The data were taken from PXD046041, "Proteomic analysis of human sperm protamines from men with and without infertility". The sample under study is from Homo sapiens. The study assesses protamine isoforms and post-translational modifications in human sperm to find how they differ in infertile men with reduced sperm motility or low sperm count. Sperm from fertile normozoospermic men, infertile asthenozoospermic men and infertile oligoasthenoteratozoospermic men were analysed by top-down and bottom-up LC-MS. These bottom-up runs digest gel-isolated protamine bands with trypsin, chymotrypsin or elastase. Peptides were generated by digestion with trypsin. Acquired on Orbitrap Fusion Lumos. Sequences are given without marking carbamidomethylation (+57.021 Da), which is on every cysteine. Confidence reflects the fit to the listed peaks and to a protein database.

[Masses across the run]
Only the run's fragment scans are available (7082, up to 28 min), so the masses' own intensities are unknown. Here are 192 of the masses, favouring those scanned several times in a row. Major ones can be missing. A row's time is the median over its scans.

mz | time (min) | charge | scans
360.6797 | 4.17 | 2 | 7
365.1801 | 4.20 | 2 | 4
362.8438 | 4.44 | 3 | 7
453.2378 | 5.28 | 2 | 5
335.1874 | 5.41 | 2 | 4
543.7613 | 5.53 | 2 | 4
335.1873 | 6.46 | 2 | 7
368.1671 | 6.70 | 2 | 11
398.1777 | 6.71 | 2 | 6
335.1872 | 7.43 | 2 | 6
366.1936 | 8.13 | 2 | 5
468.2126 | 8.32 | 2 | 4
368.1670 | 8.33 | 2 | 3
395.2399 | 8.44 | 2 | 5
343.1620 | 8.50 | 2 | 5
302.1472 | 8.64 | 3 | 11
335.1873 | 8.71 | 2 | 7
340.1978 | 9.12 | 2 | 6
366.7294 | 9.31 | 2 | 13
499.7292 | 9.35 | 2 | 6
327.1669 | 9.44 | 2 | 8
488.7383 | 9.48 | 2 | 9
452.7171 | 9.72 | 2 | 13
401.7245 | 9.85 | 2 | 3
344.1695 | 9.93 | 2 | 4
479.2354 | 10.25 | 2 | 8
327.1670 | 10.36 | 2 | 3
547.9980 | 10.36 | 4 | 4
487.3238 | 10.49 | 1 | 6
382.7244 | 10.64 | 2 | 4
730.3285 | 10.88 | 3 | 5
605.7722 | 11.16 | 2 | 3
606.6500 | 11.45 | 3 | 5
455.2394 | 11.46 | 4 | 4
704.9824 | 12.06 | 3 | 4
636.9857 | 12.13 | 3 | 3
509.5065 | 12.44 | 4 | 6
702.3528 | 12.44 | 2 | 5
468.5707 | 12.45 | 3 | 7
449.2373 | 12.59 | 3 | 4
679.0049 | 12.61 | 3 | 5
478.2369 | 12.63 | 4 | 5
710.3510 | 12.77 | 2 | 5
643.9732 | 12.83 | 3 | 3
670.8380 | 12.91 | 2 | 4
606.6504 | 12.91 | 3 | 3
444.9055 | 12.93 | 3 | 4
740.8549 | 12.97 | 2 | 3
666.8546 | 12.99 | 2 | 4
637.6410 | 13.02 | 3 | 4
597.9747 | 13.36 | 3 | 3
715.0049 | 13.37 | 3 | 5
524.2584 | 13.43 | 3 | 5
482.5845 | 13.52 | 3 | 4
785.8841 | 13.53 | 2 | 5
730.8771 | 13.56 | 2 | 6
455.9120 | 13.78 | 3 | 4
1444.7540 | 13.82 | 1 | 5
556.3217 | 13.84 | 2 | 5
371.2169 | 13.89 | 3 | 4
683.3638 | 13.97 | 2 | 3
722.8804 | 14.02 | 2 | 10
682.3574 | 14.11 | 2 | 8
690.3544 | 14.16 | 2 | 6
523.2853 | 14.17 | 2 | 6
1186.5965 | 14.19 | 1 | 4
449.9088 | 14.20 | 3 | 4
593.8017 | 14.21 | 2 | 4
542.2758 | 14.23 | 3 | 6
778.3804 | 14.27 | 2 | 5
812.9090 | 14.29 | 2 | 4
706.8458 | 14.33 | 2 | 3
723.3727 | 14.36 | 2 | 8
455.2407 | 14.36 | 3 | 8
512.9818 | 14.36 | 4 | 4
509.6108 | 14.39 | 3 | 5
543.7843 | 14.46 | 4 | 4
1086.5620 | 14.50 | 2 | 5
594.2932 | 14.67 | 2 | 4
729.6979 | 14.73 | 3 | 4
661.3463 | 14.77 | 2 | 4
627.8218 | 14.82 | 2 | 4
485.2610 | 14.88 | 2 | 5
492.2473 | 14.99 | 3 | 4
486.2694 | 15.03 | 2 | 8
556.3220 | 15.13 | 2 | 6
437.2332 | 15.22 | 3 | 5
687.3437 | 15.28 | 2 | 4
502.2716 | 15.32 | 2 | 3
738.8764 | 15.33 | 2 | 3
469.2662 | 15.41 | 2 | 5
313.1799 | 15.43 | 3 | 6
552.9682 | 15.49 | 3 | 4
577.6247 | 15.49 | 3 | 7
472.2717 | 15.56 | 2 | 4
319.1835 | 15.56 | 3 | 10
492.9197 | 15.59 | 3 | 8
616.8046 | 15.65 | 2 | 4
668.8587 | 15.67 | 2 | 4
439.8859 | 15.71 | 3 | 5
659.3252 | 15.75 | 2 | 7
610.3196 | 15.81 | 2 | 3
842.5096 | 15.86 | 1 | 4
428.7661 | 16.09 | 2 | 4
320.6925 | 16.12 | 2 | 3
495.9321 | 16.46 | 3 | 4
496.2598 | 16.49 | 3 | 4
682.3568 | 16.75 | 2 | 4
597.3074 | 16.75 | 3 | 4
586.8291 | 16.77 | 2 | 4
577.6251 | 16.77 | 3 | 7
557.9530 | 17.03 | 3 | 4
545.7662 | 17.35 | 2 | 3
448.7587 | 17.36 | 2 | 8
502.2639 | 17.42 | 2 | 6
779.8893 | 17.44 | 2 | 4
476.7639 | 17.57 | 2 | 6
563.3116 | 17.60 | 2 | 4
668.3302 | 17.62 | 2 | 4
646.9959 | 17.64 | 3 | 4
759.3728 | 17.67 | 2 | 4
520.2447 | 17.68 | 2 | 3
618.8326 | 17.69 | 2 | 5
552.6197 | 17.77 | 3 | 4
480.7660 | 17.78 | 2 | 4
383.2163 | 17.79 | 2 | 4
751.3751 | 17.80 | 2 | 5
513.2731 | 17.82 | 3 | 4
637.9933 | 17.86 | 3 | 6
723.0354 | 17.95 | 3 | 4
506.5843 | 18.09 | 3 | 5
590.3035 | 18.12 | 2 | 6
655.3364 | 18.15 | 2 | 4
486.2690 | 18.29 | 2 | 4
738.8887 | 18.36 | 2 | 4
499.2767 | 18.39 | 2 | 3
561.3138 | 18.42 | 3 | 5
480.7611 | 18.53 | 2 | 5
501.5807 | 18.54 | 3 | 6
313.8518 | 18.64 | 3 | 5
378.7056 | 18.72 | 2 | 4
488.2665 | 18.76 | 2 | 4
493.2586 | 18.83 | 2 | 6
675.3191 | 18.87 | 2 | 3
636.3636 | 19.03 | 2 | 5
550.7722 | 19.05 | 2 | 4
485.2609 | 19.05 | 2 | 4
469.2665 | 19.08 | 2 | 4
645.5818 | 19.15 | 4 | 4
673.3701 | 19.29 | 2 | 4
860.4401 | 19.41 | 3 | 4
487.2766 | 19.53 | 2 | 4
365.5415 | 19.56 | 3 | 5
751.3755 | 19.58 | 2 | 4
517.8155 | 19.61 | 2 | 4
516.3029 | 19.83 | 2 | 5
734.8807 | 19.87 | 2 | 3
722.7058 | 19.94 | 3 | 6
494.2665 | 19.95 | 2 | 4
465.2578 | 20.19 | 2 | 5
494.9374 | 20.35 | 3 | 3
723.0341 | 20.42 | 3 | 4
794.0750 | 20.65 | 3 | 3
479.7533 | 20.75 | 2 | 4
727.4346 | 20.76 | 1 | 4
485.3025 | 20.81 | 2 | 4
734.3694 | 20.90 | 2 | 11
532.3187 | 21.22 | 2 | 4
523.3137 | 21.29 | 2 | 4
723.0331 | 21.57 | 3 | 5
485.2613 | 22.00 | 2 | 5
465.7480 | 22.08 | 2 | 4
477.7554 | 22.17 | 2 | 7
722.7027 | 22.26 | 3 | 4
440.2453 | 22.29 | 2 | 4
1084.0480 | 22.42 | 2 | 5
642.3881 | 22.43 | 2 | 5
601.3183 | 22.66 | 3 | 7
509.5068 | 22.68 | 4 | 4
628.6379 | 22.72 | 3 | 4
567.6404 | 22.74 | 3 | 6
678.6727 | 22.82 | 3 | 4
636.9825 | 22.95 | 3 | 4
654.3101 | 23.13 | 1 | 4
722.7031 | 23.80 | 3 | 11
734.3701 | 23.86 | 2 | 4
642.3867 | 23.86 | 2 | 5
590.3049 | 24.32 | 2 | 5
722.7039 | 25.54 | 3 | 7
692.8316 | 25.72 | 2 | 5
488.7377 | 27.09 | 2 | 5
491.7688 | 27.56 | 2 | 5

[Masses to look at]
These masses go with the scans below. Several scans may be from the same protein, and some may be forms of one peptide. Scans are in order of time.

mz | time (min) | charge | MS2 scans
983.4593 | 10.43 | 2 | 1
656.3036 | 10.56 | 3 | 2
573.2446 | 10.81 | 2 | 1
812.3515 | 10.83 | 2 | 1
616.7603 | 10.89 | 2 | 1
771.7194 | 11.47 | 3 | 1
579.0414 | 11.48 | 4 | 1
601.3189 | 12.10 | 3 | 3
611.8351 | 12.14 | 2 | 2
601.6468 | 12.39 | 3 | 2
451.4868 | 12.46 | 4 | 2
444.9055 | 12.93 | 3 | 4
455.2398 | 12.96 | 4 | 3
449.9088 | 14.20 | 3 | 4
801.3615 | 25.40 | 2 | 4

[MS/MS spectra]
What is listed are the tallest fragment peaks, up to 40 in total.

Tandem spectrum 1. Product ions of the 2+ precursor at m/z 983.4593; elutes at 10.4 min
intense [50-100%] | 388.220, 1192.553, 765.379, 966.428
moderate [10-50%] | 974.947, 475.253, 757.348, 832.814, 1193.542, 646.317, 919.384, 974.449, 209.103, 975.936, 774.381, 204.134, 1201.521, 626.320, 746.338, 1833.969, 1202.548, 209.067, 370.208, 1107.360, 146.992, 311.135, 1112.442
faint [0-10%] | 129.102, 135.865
Interpreted peaks: 204.13 y2+, 388.22 y4+, 475.25 y5+, 646.32 y7+, 774.38 y8+, 209.10 b2+, 765.38 b7+, 1192.55 b11+, 746.34 b14++, 129.10 y1-H2O+, 370.21 y4-H2O+, 757.35 y8-NH3+, 974.45 precursor-H2O++, 974.95 precursor-NH3++
Candidates:
1. AHRGTQNPSQDQGNSPSGK, 90%

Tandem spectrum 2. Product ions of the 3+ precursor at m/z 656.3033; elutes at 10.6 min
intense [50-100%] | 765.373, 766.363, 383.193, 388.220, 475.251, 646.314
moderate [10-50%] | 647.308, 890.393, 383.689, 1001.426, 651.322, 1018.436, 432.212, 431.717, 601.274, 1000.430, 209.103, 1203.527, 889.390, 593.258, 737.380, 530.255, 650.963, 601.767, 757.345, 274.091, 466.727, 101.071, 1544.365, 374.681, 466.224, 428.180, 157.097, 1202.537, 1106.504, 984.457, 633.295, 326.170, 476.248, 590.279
Against scan 1, the neutral mass is about 0.98 Da heavier. Shared peaks include scan 1's b2+, b7+, y4+ and y5+. Shifted by that mass: scan 1's y7+ to 647.31.
Interpreted peaks: 388.22 y4+, 475.25 y5+, 590.28 y6+, 647.31 y7+, 890.39 y9+, 1018.44 y10+, 1202.54 y12+, 601.77 y12++, 209.10 b2+, 651.32 b6+, 326.17 b6++, 765.37 b7+, 383.19 b7++, 431.72 b8++, 757.35 y8-H2O+, 1000.43 y10-H2O+, 1001.43 y10-NH3+, 593.26 y12-NH3++, 374.68 b7-NH3++, 466.22 b9-H2O++, 466.73 b9-NH3++, 530.26 b10-H2O++, 737.38 a7+, 428.18 PSQD internal, 101.07 imm Q
Candidates:
1. AHRGTQNPSQDQGN[Deamidated]SPSGK, 75%
2. AHRGTQNPSQDQ[Deamidated]GNSPSGK, 10%
3. AHRGTQNPSQ[Deamidated]DQGNSPSGK, 10%

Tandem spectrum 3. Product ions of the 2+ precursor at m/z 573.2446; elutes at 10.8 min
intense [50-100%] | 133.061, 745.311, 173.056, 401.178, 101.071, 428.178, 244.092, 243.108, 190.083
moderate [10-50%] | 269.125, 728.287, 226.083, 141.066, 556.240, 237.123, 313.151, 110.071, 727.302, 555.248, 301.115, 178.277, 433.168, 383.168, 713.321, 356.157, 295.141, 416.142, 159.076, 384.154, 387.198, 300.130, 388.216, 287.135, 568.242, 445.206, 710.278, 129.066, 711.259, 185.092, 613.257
Interpreted peaks: 133.06 y1+, 190.08 y2+, 433.17 y4+, 745.31 y7+, 159.08 b2+, 287.14 b3+, 401.18 b4+, 713.32 b7+, 173.06 y2-NH3+, 300.13 y3-H2O+, 301.12 y3-NH3+, 416.14 y4-NH3+, 727.30 y7-H2O+, 728.29 y7-NH3+, 141.07 b2-H2O+, 269.13 b3-H2O+, 383.17 b4-H2O+, 384.15 b4-NH3+, 568.24 b6-NH3+, 185.09 PS internal, 243.11 QN internal, 244.09 QD internal, 295.14 PSQ-H2O internal, 313.15 PSQ internal, 428.18 PSQD internal, 556.24 PSQDQ internal, 613.26 PSQDQG internal, 101.07 imm Q
Candidates:
1. GTQNPSQDQGN, 99%

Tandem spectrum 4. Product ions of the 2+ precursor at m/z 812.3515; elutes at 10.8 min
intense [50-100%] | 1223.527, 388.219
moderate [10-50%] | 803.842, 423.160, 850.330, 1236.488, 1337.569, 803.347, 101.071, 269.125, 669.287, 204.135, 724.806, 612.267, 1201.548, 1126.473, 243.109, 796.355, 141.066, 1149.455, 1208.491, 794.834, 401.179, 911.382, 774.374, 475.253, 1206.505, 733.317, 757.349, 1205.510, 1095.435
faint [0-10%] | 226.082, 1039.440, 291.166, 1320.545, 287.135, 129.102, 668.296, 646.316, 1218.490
Compared with scan 1, this peptide measures about 342.22 Da lighter. The peaks in common include scan 1's y2+, y4+, y5+, y7+ and y8+. Moved by the same mass: that scan's b11+ to 850.33 (b8+ here).
Interpreted peaks: 204.14 y2+, 291.17 y3+, 388.22 y4+, 475.25 y5+, 646.32 y7+, 774.37 y8+, 911.38 y9+, 1039.44 y10+, 1126.47 y11+, 1223.53 y12+, 612.27 y12++, 1337.57 y13+, 669.29 y13++, 733.32 y14++, 287.14 b3+, 401.18 b4+, 850.33 b8+, 1149.46 b11+, 1236.49 b12+, 129.10 y1-H2O+, 757.35 y8-NH3+, 1205.51 y12-H2O+, 1206.51 y12-NH3+, 1320.55 y13-NH3+, 724.81 y14-NH3++, 141.07 b2-H2O+, 269.13 b3-H2O+, 1208.49 a12+, 803.35 precursor-H2O++, 803.84 precursor-NH3++, 243.11 QN internal, 101.07 imm Q
Candidates:
1. GTQNPSQDQGNSPSGK with a sodium ion in place of a proton (+21.982 Da) (unlocalised), 90%

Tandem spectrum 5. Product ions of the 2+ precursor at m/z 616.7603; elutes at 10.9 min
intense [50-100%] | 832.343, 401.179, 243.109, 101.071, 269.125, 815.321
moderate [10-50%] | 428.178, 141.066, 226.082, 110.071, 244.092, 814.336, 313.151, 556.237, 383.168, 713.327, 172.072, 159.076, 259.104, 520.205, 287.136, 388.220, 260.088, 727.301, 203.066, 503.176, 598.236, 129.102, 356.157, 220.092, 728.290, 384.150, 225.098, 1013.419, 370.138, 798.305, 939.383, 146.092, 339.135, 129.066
Against scan 3, the neutral mass is about 87.03 Da heavier. Shared peaks include scan 3's b2+, b3+, b4+ and b7+. Shifted by that mass: that scan's y1+ to 220.09 (y2+ here), y4+ to 520.21 (y5+ here), y7+ to 832.34 (y8+ here).
Interpreted peaks: 220.09 y2+, 520.21 y5+, 832.34 y8+, 159.08 b2+, 287.14 b3+, 401.18 b4+, 713.33 b7+, 1013.42 b10+, 203.07 y2-NH3+, 259.10 y3-H2O+, 260.09 y3-NH3+, 503.18 y5-NH3+, 814.34 y8-H2O+, 815.32 y8-NH3+, 141.07 b2-H2O+, 269.13 b3-H2O+, 383.17 b4-H2O+, 384.15 b4-NH3+, 939.38 b9-NH3+, 172.07 GN internal, 243.11 QN internal, 244.09 QD internal, 313.15 PSQ internal, 428.18 PSQD internal, 556.24 PSQDQ internal, 101.07 imm Q
Candidates:
1. GTQNPSQDQGNS, 85%

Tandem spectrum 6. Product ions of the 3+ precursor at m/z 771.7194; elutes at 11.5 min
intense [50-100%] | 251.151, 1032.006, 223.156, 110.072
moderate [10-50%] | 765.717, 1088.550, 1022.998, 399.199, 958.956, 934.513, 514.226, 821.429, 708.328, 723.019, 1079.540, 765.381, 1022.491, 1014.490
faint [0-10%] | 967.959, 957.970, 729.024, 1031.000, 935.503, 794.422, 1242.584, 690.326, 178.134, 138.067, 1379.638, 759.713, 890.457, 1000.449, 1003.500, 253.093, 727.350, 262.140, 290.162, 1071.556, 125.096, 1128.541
Interpreted peaks: -
Candidates: no peptide assigned

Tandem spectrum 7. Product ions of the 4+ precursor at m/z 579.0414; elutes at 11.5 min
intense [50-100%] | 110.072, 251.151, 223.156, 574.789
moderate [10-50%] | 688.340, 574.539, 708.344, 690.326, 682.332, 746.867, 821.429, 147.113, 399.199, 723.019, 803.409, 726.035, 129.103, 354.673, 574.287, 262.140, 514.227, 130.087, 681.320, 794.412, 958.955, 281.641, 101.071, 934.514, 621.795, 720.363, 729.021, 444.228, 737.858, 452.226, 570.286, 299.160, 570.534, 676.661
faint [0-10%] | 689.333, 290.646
Interpreted peaks: -
Candidates: no peptide assigned

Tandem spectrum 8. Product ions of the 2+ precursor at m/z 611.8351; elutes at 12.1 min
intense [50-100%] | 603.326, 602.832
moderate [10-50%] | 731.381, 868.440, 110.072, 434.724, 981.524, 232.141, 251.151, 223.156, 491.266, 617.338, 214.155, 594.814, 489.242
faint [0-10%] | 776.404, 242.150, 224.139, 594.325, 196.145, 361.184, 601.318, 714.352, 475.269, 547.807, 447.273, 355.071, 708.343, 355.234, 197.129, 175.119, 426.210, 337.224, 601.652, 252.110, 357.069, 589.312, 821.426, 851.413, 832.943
Interpreted peaks: 175.12 y1+, 232.14 y2+, 361.18 y3+, 489.24 y4+, 617.34 y5+, 731.38 y6+, 868.44 y7+, 434.72 y7++, 981.52 y8+, 491.27 y8++, 547.81 y9++, 242.15 b2+, 355.23 b3+, 714.35 y6-NH3+, 851.41 y7-NH3+, 426.21 y7-NH3++, 224.14 b2-H2O+, 337.22 b3-H2O+, 475.27 b4-NH3+, 589.31 b5-NH3+, 214.16 a2+, 602.83 precursor-H2O++, 603.33 precursor-NH3++, 223.16 LH-CO internal, 251.15 LH internal, 252.11 HN internal, 110.07 imm H
Candidates:
1. QLLHNKQEGR, 99%

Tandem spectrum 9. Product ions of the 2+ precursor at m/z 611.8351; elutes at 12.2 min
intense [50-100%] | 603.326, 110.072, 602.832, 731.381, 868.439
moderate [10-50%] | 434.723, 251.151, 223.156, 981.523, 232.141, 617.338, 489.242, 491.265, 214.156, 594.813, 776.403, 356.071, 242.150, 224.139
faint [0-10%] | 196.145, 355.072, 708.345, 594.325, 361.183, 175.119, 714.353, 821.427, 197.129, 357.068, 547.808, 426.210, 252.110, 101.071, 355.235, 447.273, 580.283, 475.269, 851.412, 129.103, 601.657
The same precursor as scan 8 and at about the same time. Recurring here: that scan's y4+, y5+, y6+, y7+, y7++, y8+, y8++ and y9++.
Interpreted peaks: 175.12 y1+, 232.14 y2+, 361.18 y3+, 489.24 y4+, 617.34 y5+, 731.38 y6+, 868.44 y7+, 434.72 y7++, 981.52 y8+, 491.27 y8++, 547.81 y9++, 242.15 b2+, 355.24 b3+, 714.35 y6-NH3+, 851.41 y7-NH3+, 426.21 y7-NH3++, 224.14 b2-H2O+, 475.27 b4-NH3+, 101.07 a1+, 214.16 a2+, 602.83 precursor-H2O++, 603.33 precursor-NH3++, 223.16 LH-CO internal, 251.15 LH internal, 252.11 HN internal, 110.07 imm H
Candidates:
1. QLLHNKQEGR, 99%

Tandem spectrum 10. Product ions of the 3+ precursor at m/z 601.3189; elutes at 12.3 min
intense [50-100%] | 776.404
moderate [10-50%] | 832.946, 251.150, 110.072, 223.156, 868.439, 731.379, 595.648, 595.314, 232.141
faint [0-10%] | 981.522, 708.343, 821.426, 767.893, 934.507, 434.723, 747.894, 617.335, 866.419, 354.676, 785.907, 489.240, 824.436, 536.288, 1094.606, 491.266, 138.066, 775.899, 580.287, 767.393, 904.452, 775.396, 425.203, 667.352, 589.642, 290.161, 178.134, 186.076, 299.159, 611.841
Relative to scan 8, the neutral mass is about 579.28 Da heavier. Recurring here: that scan's y2+, y4+, y5+, y6+, y7+, y7++, y8+ and y8++. Shifted by that mass: scan 8's b2+ to 821.43 (b8+ here), b3+ to 934.51 (b9+ here).
Interpreted peaks: 232.14 y2+, 489.24 y4+, 617.34 y5+, 731.38 y6+, 868.44 y7+, 434.72 y7++, 981.52 y8+, 491.27 y8++, 1094.61 y9+, 611.84 y10++, 747.89 y13++, 776.40 y14++, 832.95 y15++, 251.15 b2+, 580.29 b6+, 708.34 b7+, 354.68 b7++, 821.43 b8+, 934.51 b9+, 536.29 b10++, 785.91 b14++, 667.35 y11-NH3++, 767.39 y14-H2O++, 767.89 y14-NH3++, 824.44 y15-NH3++, 290.16 b3-H2O+, 223.16 a2+, 595.31 precursor-H2O+++, 595.65 precursor-NH3+++, 110.07 imm H
Candidates:
1. HLGGSQQLLHNKQEGR, 99%

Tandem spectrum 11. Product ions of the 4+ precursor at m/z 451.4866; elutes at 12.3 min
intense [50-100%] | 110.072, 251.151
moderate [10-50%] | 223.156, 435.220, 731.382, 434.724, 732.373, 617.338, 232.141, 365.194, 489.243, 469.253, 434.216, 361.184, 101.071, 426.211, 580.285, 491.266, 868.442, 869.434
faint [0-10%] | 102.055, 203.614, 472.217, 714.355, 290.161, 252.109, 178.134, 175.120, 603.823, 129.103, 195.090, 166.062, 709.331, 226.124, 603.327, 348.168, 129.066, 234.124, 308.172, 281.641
Against scan 10, the neutral mass is about 0.98 Da heavier. Recurring here: that scan's b6+, y2+, y4+, y5+, y6+, y7+, y7++ and y8++. Moved by the same mass: scan 10's b7+ to 709.33.
Interpreted peaks: 175.12 y1+, 232.14 y2+, 361.18 y3+, 489.24 y4+, 617.34 y5+, 731.38 y6+, 868.44 y7+, 434.72 y7++, 491.27 y8++, 251.15 b2+, 308.17 b3+, 365.19 b4+, 580.29 b6+, 709.33 b7+, 472.22 y4-NH3+, 714.36 y6-NH3+, 426.21 y7-NH3++, 603.33 y10-H2O++, 603.82 y10-NH3++, 290.16 b3-H2O+, 434.22 b5-H2O+, 281.64 b6-H2O++, 223.16 a2+, 252.11 HN internal, 101.07 imm Q, 102.06 imm E, 110.07 imm H
Candidates:
1. HLGGSQQ[Deamidated]LLHNKQEGR, 90%
2. HLGGSQ[Deamidated]QLLHNKQEGR, 10%

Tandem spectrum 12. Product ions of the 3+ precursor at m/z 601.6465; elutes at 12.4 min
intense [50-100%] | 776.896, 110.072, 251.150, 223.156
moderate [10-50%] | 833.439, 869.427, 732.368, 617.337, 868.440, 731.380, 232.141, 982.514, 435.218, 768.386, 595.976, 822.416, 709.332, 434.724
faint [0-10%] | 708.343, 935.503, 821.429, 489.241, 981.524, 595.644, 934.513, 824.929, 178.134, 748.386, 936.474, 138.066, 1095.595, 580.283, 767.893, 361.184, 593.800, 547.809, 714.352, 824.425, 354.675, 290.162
The same neutral mass as scan 11, in a different charge state and at about the same time. A modification may sit on another residue here, which would move the fragments between the two sites. Shared peaks include that scan's b2+, b6+, y2+, y3+, y4+ and y5+.
Interpreted peaks: 232.14 y2+, 361.18 y3+, 489.24 y4+, 617.34 y5+, 732.37 y6+, 869.43 y7+, 435.22 y7++, 982.51 y8+, 1095.60 y9+, 748.39 y13++, 776.90 y14++, 833.44 y15++, 251.15 b2+, 580.28 b6+, 708.34 b7+, 354.68 b7++, 821.43 b8+, 934.51 b9+, 593.80 b11++, 714.35 y6-H2O+, 767.89 y14-H2O++, 768.39 y14-NH3++, 824.93 y15-NH3++, 290.16 b3-H2O+, 223.16 a2+, 595.64 precursor-H2O+++, 595.98 precursor-NH3+++, 110.07 imm H
Candidates:
1. HLGGSQQLLHN[Deamidated]KQEGR, 90%

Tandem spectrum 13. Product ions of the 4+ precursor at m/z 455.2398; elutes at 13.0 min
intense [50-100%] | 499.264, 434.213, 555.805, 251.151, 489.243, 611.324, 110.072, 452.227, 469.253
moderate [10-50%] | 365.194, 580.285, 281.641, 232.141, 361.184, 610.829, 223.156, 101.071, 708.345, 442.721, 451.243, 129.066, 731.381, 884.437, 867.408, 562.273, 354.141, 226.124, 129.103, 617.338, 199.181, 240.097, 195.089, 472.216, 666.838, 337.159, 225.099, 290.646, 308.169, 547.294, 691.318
Compared with scan 10, this peptide measures about 16.00 Da heavier. Recurring here: scan 10's b2+, b6+, b7+, y2+, y4+, y5+ and y6+. Moved by the same mass, divided by the ion's charge: scan 10's y7+ to 884.44, y7++ to 442.72, y8++ to 499.26.
Interpreted peaks: 232.14 y2+, 361.18 y3+, 489.24 y4+, 617.34 y5+, 731.38 y6+, 884.44 y7+, 442.72 y7++, 499.26 y8++, 555.81 y9++, 251.15 b2+, 308.17 b3+, 365.19 b4+, 452.23 b5+, 580.29 b6+, 290.65 b6++, 708.35 b7+, 472.22 y4-NH3+, 867.41 y7-NH3+, 547.29 y9-NH3++, 610.83 y10-H2O++, 611.32 y10-NH3++, 434.21 b5-H2O+, 562.27 b6-H2O+, 281.64 b6-H2O++, 691.32 b7-NH3+, 223.16 a2+, 101.07 imm Q, 110.07 imm H
Candidates:
1. HLGGSQQLLH[Oxidation]NKQEGR, 90%

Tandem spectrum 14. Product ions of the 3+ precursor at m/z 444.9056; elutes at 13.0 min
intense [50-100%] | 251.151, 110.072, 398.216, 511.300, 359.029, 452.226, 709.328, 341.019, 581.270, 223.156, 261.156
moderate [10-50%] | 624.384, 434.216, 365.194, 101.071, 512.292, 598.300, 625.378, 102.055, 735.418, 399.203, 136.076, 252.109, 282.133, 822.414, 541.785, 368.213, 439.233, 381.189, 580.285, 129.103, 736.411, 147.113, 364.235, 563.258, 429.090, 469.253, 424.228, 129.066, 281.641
Compared with scan 11, this peptide measures about 470.22 Da lighter. Shared peaks include scan 11's b2+, b4+ and b7+. Shifted by that mass: scan 11's y5+ to 147.11 (y1+ here), y6+ to 261.16 (y2+ here), y7+ to 398.22 (y3+ here).
Interpreted peaks: 147.11 y1+, 261.16 y2+, 398.22 y3+, 511.30 y4+, 624.38 y5+, 541.79 y10++, 251.15 b2+, 365.19 b4+, 452.23 b5+, 581.27 b6+, 709.33 b7+, 822.41 b8+, 129.10 y1-H2O+, 381.19 y3-NH3+, 735.42 y6-NH3+, 368.21 y6-NH3++, 434.22 b5-H2O+, 563.26 b6-H2O+, 282.13 b6-H2O++, 223.16 a2+, 424.23 a5+, 439.23 precursor-NH3+++, 252.11 HN internal, 364.24 LLH internal, 101.07 imm Q, 110.07 imm H
Candidates:
1. HLGGSQ[Deamidated]QLLHNK, 90%
2. HLGGSQQ[Deamidated]LLHNK, 5%

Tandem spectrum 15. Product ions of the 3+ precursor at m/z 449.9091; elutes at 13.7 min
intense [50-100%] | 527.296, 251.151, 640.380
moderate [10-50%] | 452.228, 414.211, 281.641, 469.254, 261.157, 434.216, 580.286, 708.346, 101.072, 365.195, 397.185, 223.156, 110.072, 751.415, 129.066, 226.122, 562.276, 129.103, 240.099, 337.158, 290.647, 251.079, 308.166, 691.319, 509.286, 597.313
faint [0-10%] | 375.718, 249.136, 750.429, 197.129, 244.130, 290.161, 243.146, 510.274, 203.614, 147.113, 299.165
Against scan 13, the neutral mass is about 470.22 Da lighter. Recurring here: that scan's b2+, b4+, b5+, b6+, b6++ and b7+. Moved by the same mass: scan 13's y5+ to 147.11 (y1+ here), y6+ to 261.16 (y2+ here), y7+ to 414.21 (y3+ here).
Interpreted peaks: 147.11 y1+, 261.16 y2+, 414.21 y3+, 527.30 y4+, 640.38 y5+, 251.15 b2+, 365.20 b4+, 452.23 b5+, 580.29 b6+, 290.65 b6++, 708.35 b7+, 129.10 y1-H2O+, 243.15 y2-H2O+, 244.13 y2-NH3+, 397.19 y3-NH3+, 509.29 y4-H2O+, 510.27 y4-NH3+, 751.42 y6-NH3+, 290.16 b3-H2O+, 434.22 b5-H2O+, 562.28 b6-H2O+, 281.64 b6-H2O++, 691.32 b7-NH3+, 223.16 a2+, 101.07 imm Q, 110.07 imm H
Candidates:
1. HLGGSQQLLH[Oxidation]NK, 90%

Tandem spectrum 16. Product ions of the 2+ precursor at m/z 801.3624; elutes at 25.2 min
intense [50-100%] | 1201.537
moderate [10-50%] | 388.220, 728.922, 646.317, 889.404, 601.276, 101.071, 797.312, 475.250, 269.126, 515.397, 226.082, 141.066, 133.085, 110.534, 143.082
Relative to scan 4, the neutral mass is about 21.98 Da lighter. Recurring here: that scan's y4+, y5+ and y7+. Shifted by that mass, divided by the ion's charge: that scan's y9+ to 889.40, y12+ to 1201.54, y12++ to 601.28.
Interpreted peaks: 388.22 y4+, 475.25 y5+, 646.32 y7+, 889.40 y9+, 1201.54 y12+, 601.28 y12++, 141.07 b2-H2O+, 269.13 b3-H2O+, 101.07 imm Q
Candidates:
1. GTQNPSQDQGNSPSGK, 90%

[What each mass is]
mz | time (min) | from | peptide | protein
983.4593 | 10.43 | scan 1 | AHRGTQNPSQDQGNSPSGK | SEMG1
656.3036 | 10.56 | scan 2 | AHRGTQNPSQDQGN[Deamidated]SPSGK (site uncertain) | SEMG1
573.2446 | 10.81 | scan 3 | GTQNPSQDQGN | SEMG1 (or a close relative)
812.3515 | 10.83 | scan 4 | GTQNPSQDQGNSPSGK with a sodium ion in place of a proton (+21.982 Da); the site is not settled | SEMG1 (or a close relative)
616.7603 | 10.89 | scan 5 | GTQNPSQDQGNS | SEMG1 (or a close relative)
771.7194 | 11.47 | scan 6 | unlabelled | -
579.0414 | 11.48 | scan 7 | unlabelled | -
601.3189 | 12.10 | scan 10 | HLGGSQQLLHNKQEGR | SEMG1
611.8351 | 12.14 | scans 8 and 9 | QLLHNKQEGR | SEMG1
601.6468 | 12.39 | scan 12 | HLGGSQQLLHN[Deamidated]KQEGR | SEMG1
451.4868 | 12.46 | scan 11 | HLGGSQQ[Deamidated]LLHNKQEGR (site uncertain) | SEMG1
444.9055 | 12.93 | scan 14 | HLGGSQ[Deamidated]QLLHNK (site uncertain) | SEMG1
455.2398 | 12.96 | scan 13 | HLGGSQQLLH[Oxidation]NKQEGR | SEMG1
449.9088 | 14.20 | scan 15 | HLGGSQQLLH[Oxidation]NK | SEMG1
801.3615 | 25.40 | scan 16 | GTQNPSQDQGNSPSGK | SEMG1 (or a close relative)

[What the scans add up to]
- Scans 1, 2, 3, 4, 5, 8, 9, 10, 11, 12, 13, 14, 15 and 16: 7 peptides of Semenogelin-1 (SEMG1, P04279). These scans cover residues 99-114 and 135-153 of its 462 residues. 3 of the peptides could also come from a close relative.